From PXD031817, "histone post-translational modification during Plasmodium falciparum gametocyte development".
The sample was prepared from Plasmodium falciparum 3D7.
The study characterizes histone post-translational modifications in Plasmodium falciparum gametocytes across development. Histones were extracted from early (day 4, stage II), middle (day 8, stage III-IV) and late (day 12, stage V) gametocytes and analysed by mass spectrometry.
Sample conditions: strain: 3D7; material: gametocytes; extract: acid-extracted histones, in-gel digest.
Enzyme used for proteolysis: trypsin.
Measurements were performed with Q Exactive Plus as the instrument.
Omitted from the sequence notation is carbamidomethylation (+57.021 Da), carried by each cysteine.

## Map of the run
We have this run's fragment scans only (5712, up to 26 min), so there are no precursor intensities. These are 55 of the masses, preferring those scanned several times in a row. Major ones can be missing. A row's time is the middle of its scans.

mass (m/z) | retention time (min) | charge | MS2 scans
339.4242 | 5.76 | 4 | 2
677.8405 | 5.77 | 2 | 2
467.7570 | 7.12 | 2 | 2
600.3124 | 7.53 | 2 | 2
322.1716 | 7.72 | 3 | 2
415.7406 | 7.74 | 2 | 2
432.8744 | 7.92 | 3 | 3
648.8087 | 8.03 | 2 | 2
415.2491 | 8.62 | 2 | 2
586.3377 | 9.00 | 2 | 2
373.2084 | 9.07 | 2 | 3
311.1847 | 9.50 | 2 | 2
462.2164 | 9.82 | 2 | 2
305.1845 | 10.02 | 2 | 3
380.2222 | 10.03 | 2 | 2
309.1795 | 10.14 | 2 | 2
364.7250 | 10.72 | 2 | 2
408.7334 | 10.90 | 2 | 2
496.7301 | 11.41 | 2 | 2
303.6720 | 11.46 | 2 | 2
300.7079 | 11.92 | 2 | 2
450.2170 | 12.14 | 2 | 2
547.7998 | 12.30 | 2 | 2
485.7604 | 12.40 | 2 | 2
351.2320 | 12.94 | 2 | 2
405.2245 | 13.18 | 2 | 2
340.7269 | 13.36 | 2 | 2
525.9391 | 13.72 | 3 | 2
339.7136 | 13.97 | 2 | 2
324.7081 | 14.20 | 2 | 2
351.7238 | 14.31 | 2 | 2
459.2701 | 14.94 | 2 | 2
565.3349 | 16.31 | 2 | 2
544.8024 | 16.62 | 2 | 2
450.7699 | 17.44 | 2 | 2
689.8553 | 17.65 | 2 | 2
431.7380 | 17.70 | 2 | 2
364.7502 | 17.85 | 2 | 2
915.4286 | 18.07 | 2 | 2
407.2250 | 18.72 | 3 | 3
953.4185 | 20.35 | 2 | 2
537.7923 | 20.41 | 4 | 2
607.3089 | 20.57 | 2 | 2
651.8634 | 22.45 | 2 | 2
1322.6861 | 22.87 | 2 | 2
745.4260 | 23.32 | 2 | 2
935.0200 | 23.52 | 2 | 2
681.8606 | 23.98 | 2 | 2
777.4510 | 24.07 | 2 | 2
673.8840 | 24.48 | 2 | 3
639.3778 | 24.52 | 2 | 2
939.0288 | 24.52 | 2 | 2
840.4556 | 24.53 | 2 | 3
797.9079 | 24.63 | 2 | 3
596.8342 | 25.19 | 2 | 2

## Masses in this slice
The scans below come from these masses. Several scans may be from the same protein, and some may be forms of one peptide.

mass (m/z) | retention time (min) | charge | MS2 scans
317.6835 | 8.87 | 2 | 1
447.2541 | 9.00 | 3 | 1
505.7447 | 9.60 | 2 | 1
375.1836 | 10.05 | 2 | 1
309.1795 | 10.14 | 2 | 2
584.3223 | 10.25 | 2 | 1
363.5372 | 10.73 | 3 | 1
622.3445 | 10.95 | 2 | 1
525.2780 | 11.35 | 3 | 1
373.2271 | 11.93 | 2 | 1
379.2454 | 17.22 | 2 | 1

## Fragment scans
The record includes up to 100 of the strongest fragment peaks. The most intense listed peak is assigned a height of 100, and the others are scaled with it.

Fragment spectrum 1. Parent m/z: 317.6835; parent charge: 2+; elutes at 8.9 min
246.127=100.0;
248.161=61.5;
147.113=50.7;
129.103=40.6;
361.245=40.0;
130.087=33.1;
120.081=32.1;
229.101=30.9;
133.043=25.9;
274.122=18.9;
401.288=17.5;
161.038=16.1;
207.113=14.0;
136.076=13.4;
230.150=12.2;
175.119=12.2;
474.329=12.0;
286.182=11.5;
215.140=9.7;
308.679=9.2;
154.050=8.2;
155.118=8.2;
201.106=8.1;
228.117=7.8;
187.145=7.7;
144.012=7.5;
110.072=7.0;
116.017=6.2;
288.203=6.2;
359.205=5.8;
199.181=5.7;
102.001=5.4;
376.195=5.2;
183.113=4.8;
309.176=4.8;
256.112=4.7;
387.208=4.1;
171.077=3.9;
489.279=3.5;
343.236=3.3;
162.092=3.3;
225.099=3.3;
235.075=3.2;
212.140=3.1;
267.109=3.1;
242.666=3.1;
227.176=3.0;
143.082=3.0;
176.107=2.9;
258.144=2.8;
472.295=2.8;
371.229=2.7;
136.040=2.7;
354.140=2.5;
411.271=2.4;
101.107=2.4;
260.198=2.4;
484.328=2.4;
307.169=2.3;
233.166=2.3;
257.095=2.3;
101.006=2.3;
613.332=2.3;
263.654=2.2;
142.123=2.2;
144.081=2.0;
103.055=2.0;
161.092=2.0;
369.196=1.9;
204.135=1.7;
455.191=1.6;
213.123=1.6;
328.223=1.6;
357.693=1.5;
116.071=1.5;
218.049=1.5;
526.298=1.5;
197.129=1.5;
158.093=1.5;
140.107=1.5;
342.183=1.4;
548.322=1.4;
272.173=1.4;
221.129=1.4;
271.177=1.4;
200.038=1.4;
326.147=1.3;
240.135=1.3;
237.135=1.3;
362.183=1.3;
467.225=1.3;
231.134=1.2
Leading candidate: unassigned

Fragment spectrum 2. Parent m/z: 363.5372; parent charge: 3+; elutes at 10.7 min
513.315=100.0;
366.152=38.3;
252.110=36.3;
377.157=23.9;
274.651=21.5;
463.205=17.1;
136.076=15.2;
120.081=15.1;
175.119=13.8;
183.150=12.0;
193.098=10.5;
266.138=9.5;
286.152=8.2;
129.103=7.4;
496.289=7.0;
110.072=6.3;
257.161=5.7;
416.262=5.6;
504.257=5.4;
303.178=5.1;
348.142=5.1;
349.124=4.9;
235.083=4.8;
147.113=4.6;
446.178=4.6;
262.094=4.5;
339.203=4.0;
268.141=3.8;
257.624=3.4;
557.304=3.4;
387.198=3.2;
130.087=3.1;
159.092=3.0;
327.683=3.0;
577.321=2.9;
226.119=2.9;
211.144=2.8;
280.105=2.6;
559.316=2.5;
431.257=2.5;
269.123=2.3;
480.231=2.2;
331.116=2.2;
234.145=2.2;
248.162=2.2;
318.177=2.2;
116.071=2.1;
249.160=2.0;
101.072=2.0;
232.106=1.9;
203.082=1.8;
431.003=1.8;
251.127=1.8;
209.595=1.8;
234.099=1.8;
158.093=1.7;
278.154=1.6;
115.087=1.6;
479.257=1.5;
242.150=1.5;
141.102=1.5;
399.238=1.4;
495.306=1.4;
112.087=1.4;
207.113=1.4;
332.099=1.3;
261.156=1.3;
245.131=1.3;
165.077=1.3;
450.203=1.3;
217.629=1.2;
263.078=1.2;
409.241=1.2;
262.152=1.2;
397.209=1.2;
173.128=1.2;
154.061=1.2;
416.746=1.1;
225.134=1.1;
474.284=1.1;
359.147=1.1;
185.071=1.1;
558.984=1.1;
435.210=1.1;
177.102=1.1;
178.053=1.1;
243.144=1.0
Leading candidate: NHNPIPIQR, secure
Protein: 60 kDa chaperonin (PF3D7_1232100, Q8I0V3)
Fragment matches: 101.072 = immonium Q | 110.072 = immonium H | 112.087 = immonium R-NH3 | 158.093 = y1-NH3 | 175.119 = y1 | 183.150 = internal-PI-CO | 211.144 = internal-PI | 232.106 = b4++ | 234.099 = b2-H2O | 235.083 = b2-NH3 | 242.150 = internal-IQ | 252.110 = b2 | 257.161 = y4++ | 286.152 = y2-NH3 | 303.178 = y2 | 339.203 = internal-PIQ | 348.142 = b3-H2O | 349.124 = b3-NH3 | 366.152 = b3 | 399.238 = y3-NH3 | 416.262 = y3 | 435.210 = a4 | 446.178 = b4-NH3 | 463.205 = b4 | 495.306 = y4-H2O | 496.289 = y4-NH3 | 513.315 = y4

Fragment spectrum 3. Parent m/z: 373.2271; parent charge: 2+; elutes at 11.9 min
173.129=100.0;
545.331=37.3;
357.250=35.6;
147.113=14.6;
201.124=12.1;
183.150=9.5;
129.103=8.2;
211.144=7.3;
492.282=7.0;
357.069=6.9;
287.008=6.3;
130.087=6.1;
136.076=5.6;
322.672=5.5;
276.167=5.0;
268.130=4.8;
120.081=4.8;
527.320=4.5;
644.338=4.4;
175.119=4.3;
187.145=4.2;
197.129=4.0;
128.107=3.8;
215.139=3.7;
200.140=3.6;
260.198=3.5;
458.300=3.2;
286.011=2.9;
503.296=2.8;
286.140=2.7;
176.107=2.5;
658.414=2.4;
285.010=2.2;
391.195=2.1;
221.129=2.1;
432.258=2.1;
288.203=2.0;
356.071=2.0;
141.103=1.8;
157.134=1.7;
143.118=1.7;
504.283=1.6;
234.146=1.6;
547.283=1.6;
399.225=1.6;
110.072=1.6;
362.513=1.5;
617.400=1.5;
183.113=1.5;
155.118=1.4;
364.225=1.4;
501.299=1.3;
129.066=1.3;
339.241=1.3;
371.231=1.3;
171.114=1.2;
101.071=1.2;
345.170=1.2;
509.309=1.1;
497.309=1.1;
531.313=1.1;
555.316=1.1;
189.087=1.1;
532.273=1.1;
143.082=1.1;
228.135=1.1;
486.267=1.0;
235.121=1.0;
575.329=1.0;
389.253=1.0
Leading candidate: SLSTPIK, probable
Protein: 60 kDa chaperonin (PF3D7_1232100, Q8I0V3)
Fragment matches: 129.103 = y1-H2O | 130.087 = y1-NH3 | 147.113 = y1 | 173.129 = a2 | 183.113 = b2-H2O | 183.150 = internal-PI-CO | 189.087 = internal-ST | 201.124 = b2 | 211.144 = internal-PI | 260.198 = y2 | 268.130 = internal-STP-H2O | 286.140 = internal-STP | 339.241 = y3-H2O | 357.250 = y3 | 364.225 = p-H2O++ | 399.225 = internal-LSTP | 458.300 = y4 | 527.320 = y5-H2O | 545.331 = y5 | 658.414 = y6

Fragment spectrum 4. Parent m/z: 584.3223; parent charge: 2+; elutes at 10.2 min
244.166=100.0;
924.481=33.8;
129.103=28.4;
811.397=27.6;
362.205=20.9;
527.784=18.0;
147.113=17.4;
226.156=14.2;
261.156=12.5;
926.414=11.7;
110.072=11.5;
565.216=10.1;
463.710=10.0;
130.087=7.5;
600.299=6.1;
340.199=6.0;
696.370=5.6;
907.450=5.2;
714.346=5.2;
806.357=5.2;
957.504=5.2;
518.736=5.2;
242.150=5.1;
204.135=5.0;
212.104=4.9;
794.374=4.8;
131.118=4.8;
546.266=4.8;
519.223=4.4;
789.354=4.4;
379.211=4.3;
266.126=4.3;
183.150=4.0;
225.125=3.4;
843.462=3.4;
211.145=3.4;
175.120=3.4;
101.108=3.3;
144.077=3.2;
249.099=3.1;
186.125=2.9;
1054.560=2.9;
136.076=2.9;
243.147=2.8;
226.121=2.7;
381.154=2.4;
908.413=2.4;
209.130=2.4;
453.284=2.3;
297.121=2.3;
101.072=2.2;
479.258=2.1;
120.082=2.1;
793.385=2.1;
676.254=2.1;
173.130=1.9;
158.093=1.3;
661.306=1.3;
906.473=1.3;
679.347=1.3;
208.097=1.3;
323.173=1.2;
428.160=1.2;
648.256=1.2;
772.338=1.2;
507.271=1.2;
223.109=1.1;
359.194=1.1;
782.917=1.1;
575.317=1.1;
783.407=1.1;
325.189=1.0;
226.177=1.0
Leading candidate: IPNKNELDPK, secure
Protein: Uncharacterized protein (PF3D7_1105800, Q8IIU5)
Fragment matches: 101.108 = immonium K | 129.103 = y1-H2O | 130.087 = y1-NH3 | 147.113 = y1 | 183.150 = a2 | 211.145 = b2 | 212.104 = internal-PN | 226.156 = y2-H2O | 243.147 = internal-NK | 244.166 = y2 | 325.189 = b3 | 340.199 = internal-PNK | 359.194 = y3 | 453.284 = b4 | 479.258 = y8++ | 527.784 = y9++ | 575.317 = p-H2O++ | 679.347 = b6-NH3 | 696.370 = b6 | 843.462 = y7 | 906.473 = b8-H2O | 907.450 = b8-NH3 | 924.481 = b8 | 957.504 = y8 | 1054.560 = y9

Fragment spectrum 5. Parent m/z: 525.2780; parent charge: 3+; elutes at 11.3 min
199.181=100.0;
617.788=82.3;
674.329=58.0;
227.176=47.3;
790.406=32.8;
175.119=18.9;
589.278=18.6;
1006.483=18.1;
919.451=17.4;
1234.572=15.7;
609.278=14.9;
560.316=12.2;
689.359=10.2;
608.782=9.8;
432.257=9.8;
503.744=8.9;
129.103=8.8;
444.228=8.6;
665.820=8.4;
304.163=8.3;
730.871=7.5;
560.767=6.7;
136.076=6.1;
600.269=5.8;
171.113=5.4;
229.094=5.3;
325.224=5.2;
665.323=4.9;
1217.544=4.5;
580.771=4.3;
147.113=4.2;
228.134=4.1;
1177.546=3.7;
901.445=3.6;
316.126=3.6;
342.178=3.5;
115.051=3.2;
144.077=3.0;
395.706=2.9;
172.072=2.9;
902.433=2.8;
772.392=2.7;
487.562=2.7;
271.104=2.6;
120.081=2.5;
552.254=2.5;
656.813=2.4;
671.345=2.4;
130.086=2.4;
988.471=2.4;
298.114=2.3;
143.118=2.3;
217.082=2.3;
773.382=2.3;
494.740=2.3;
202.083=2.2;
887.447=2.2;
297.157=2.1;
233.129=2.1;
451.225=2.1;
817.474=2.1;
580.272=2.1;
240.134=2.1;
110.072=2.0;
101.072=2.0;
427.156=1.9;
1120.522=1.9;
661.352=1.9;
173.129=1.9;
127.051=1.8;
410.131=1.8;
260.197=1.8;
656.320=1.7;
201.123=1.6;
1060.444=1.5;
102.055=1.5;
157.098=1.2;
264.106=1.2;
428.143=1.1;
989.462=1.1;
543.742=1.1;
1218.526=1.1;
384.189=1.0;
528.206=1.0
Leading candidate: ILIGGNSETEQKER, secure
Protein: 60 kDa chaperonin (PF3D7_1232100, Q8I0V3)
Fragment matches: 101.072 = immonium Q | 102.055 = immonium E | 115.051 = internal-GG | 143.118 = internal-IG-CO | 144.077 = internal-GN-CO | 171.113 = internal-IG | 172.072 = internal-GN | 175.119 = y1 | 199.181 = a2 | 202.083 = internal-NS | 217.082 = internal-SE | 227.176 = b2 | 228.134 = internal-IGG | 229.094 = internal-GGN | 304.163 = y2 | 316.126 = internal-GGNS | 342.178 = internal-IGGN | 395.706 = y6++ | 432.257 = y3 | 451.225 = y7-H2O++ | 494.740 = y8-H2O++ | 503.744 = y8++ | 552.254 = y9-NH3++ | 560.316 = y4 | 560.767 = y9++ | 580.272 = y10-H2O++ | 589.278 = y10++ | 608.782 = y11-H2O++ | 609.278 = y11-NH3++ | 617.788 = y11++ | 665.323 = y12-H2O++ | 665.820 = y12-NH3++ | 671.345 = y5-H2O | 674.329 = y12++ | 689.359 = y5 | 730.871 = y13++ | 772.392 = y6-H2O | 773.382 = y6-NH3 | 790.406 = y6 | 901.445 = y7-H2O | 919.451 = y7 | 988.471 = y8-H2O | 989.462 = y8-NH3 | 1006.483 = y8 | 1120.522 = y9 | 1177.546 = y10 | 1217.544 = y11-NH3 | 1234.572 = y11

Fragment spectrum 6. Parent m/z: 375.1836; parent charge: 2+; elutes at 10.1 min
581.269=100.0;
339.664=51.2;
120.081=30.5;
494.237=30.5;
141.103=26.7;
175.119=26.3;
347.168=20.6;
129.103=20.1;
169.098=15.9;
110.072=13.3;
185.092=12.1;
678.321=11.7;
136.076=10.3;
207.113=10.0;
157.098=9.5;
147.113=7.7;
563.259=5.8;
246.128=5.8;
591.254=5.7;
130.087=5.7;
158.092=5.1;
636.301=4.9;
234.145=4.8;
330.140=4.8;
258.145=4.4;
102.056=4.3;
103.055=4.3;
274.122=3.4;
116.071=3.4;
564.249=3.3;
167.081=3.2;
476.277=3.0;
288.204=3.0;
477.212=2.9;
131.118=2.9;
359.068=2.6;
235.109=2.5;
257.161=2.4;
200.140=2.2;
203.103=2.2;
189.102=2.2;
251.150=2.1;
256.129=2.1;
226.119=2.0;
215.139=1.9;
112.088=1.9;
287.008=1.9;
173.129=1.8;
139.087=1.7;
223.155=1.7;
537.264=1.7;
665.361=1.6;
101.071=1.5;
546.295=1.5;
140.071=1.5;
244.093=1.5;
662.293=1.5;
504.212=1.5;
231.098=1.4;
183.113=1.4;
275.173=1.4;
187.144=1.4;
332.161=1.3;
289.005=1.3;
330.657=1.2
Leading candidate: APSFGDR, secure
Protein: 60 kDa chaperonin (PF3D7_1232100, Q8I0V3)
Fragment matches: 112.088 = immonium R-NH3 | 120.081 = immonium F | 141.103 = a2 | 157.098 = internal-PS-CO | 158.092 = y1-NH3 | 167.081 = internal-PS-H2O | 169.098 = b2 | 175.119 = y1 | 185.092 = internal-PS | 207.113 = internal-SF-CO | 235.109 = internal-SF | 256.129 = b3 | 330.140 = y3-NH3 | 330.657 = y6-H2O++ | 332.161 = internal-PSF | 339.664 = y6++ | 347.168 = y3 | 477.212 = y4-NH3 | 494.237 = y4 | 504.212 = internal-PSFGD | 563.259 = y5-H2O | 581.269 = y5 | 678.321 = y6

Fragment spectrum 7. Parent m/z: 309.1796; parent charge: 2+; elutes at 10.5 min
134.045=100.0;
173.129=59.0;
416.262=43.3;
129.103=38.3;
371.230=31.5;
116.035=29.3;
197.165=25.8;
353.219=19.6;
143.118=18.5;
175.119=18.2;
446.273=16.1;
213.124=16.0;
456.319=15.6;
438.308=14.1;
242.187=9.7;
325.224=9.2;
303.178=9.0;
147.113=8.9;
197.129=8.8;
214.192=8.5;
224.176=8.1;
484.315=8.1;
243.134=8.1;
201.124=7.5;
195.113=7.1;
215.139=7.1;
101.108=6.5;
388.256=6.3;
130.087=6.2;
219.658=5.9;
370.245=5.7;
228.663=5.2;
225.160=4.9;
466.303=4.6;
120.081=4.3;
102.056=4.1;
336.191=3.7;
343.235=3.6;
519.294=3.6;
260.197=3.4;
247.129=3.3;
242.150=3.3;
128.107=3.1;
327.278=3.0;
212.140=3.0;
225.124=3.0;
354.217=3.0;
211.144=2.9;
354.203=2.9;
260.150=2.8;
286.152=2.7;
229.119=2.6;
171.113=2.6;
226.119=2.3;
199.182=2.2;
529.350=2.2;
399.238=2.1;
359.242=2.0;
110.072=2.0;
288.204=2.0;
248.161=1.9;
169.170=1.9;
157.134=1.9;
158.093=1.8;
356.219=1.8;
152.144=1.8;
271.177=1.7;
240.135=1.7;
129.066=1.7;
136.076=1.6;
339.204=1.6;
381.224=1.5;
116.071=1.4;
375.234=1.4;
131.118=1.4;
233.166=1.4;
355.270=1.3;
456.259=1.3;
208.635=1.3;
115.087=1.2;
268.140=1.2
Leading candidate: no peptide assigned

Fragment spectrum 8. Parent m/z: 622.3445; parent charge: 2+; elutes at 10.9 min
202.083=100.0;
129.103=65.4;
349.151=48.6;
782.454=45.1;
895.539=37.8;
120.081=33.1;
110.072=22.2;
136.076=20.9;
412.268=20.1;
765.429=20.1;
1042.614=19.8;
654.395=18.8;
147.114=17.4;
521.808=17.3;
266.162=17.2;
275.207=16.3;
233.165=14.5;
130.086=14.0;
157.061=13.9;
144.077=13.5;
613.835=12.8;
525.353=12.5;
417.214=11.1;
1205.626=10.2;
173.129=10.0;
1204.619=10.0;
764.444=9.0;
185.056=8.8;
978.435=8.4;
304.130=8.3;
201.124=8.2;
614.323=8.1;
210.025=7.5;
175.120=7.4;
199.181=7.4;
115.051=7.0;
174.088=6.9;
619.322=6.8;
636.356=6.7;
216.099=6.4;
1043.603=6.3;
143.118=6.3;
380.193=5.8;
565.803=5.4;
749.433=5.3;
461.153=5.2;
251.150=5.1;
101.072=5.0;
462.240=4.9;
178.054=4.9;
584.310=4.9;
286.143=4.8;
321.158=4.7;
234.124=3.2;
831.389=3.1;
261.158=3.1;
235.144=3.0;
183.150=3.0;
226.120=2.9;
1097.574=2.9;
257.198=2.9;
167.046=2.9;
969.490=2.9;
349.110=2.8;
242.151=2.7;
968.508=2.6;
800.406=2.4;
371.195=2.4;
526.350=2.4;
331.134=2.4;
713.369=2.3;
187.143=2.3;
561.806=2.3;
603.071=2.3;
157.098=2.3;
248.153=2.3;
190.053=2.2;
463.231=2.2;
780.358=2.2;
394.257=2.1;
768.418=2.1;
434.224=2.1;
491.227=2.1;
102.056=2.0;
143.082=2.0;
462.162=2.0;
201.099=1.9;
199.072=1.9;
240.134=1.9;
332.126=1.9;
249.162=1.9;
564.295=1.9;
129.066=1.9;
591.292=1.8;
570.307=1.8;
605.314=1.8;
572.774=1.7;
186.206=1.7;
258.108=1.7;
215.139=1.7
Leading candidate: SNFIQEIHKK, secure
Protein: 60 kDa chaperonin (PF3D7_1232100, Q8I0V3)
Fragment matches: 101.072 = immonium Q | 102.056 = immonium E | 110.072 = immonium H | 120.081 = immonium F | 129.103 = y1-H2O | 130.086 = y1-NH3 | 147.114 = y1 | 174.088 = a2 | 185.056 = b2-NH3 | 202.083 = b2 | 242.151 = internal-IQ | 251.150 = internal-IH | 257.198 = y2-H2O | 258.108 = internal-QE | 266.162 = internal-HK | 275.207 = y2 | 321.158 = a3 | 332.126 = b3-NH3 | 349.151 = b3 | 371.195 = internal-IQE | 380.193 = internal-EIH | 394.257 = y3-H2O | 412.268 = y3 | 462.240 = b4 | 521.808 = y8++ | 525.353 = y4 | 613.835 = p-NH3++ | 654.395 = y5 | 764.444 = y6-H2O | 765.429 = y6-NH3 | 782.454 = y6 | 895.539 = y7 | 969.490 = b8 | 1042.614 = y8 | 1097.574 = b9

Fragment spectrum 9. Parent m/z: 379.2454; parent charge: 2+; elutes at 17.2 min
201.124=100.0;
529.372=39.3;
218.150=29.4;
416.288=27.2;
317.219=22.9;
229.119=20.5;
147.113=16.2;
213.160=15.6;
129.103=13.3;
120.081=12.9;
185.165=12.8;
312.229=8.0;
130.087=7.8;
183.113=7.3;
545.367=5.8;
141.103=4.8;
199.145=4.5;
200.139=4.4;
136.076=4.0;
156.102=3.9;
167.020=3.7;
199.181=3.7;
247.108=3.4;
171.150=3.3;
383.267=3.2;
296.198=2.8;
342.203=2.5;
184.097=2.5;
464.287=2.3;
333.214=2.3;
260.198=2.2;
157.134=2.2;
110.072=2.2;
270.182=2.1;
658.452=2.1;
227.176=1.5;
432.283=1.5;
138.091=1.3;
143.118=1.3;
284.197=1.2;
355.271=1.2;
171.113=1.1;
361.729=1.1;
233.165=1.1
Leading candidate: DLIVVAK, secure
Protein: Uncharacterized protein (PF3D7_1105800, Q8IIU5)
Fragment matches: 129.103 = y1-H2O | 130.087 = y1-NH3 | 143.118 = internal-VA-CO | 147.113 = y1 | 171.113 = internal-VA | 171.150 = internal-VV-CO | 199.145 = internal-VV | 199.181 = internal-LI-CO | 200.139 = y2-H2O | 201.124 = a2 | 218.150 = y2 | 227.176 = internal-LI | 229.119 = b2 | 270.182 = internal-VVA | 312.229 = internal-IVV | 317.219 = y3 | 342.203 = b3 | 383.267 = internal-IVVA | 416.288 = y4 | 529.372 = y5
Probable co-eluting peptide: VLLVSVK [z=2] - 213.160 = b2 | 333.214 = y3 | 432.283 = y4 | 545.367 = y5 | 658.452 = y6

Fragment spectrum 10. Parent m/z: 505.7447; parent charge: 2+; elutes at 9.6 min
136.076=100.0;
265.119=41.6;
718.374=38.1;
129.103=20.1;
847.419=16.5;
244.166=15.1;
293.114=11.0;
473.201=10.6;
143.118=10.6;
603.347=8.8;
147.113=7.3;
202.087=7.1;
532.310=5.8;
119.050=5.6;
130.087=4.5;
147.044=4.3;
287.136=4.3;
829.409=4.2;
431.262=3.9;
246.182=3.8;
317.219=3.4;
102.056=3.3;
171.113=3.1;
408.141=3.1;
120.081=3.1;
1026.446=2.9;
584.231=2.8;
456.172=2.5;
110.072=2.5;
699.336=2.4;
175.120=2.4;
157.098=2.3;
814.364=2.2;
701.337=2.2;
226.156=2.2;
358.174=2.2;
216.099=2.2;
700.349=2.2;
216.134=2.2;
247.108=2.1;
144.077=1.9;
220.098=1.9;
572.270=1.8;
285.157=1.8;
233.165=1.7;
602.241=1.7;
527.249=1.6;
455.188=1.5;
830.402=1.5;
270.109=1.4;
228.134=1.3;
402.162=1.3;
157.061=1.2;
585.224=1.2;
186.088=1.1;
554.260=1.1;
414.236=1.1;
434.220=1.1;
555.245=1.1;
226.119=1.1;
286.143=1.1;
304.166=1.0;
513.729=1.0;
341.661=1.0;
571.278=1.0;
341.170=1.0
Leading candidate: YEDATNAVK, secure
Protein: 60 kDa chaperonin (PF3D7_1232100, Q8I0V3)
Fragment matches: 102.056 = immonium E | 129.103 = y1-H2O | 130.087 = y1-NH3 | 136.076 = immonium Y | 143.118 = internal-AV-CO | 147.113 = y1 | 171.113 = internal-AV | 186.088 = internal-NA | 216.099 = internal-TN | 216.134 = y4++ | 246.182 = y2 | 265.119 = a2 | 285.157 = internal-NAV | 287.136 = internal-ATN | 293.114 = b2 | 317.219 = y3 | 358.174 = internal-ATNA | 402.162 = internal-DATN | 408.141 = b3 | 414.236 = y4-NH3 | 431.262 = y4 | 532.310 = y5 | 603.347 = y6 | 718.374 = y7 | 829.409 = y8-H2O | 847.419 = y8

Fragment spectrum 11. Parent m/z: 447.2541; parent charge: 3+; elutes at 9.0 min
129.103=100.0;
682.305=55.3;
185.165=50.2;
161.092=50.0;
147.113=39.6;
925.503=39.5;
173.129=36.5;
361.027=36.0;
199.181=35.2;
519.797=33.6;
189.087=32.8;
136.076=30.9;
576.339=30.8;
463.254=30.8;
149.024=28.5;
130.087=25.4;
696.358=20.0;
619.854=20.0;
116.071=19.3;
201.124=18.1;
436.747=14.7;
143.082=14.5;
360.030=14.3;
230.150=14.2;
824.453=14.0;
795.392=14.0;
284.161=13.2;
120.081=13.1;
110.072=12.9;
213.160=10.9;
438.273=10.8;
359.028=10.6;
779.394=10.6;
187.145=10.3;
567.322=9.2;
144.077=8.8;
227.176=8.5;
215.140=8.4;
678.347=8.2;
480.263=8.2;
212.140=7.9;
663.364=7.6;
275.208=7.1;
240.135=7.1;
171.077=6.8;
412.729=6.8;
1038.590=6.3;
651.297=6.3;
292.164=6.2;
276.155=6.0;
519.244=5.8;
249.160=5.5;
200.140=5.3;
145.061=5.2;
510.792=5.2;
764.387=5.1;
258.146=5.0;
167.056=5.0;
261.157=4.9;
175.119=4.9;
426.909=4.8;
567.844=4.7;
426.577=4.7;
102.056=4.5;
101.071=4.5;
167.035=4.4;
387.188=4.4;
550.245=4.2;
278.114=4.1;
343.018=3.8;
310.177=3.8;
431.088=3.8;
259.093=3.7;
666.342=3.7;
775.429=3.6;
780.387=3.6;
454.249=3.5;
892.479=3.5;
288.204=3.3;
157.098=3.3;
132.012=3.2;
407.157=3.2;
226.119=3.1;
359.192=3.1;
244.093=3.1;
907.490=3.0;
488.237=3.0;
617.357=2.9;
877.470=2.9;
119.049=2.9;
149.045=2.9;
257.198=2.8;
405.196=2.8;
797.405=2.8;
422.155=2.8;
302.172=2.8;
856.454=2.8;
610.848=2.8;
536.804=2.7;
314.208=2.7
Leading candidate: TSLITKEEYKK, secure
Protein: 60 kDa chaperonin (PF3D7_1232100, Q8I0V3)
Fragment matches: 102.056 = immonium E | 129.103 = y1-H2O | 130.087 = y1-NH3 | 136.076 = immonium Y | 147.113 = y1 | 161.092 = a2 | 171.077 = b2-H2O | 189.087 = b2 | 257.198 = y2-H2O | 275.208 = y2 | 284.161 = y4++ | 302.172 = b3 | 314.208 = internal-SLI | 359.192 = internal-TKE | 387.188 = internal-KEE | 412.729 = y6++ | 422.155 = internal-EEY | 438.273 = y3 | 454.249 = y7-H2O++ | 463.254 = y7++ | 488.237 = internal-TKEE | 510.792 = y8-H2O++ | 519.797 = y8++ | 576.339 = y9++ | 610.848 = y10-H2O++ | 619.854 = y10++ | 678.347 = y5-H2O | 696.358 = y5 | 824.453 = y6 | 907.490 = y7-H2O | 925.503 = y7 | 1038.590 = y8

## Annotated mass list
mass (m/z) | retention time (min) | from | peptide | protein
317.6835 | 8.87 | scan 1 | unknown | -
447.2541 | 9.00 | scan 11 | TSLITKEEYKK | 60 kDa chaperonin (Q8I0V3)
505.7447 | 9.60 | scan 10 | YEDATNAVK | 60 kDa chaperonin (Q8I0V3)
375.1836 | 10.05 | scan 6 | APSFGDR | 60 kDa chaperonin (Q8I0V3)
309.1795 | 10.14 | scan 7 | unknown | -
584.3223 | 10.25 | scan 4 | IPNKNELDPK | Uncharacterized protein (Q8IIU5)
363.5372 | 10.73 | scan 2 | NHNPIPIQR | 60 kDa chaperonin (Q8I0V3)
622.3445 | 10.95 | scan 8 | SNFIQEIHKK | 60 kDa chaperonin (Q8I0V3)
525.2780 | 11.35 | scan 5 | ILIGGNSETEQKER | 60 kDa chaperonin (Q8I0V3)
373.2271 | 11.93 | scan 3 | SLSTPIK | 60 kDa chaperonin (Q8I0V3)
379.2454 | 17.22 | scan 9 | DLIVVAK | Uncharacterized protein (Q8IIU5)

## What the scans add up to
- Scans 2, 3, 5, 6, 8, 10 and 11: 7 peptides of 60 kDa chaperonin (PF3D7_1232100, Q8I0V3). These scans cover residues 176-184, 199-205, 344-350, 406-416, 455-468, 472-480 and 501-510 of its 718 residues.
- Scans 4 and 9: 2 peptides of Uncharacterized protein (PF3D7_1105800, Q8IIU5). These scans cover residues 85-91 and 186-195 of its 266 residues.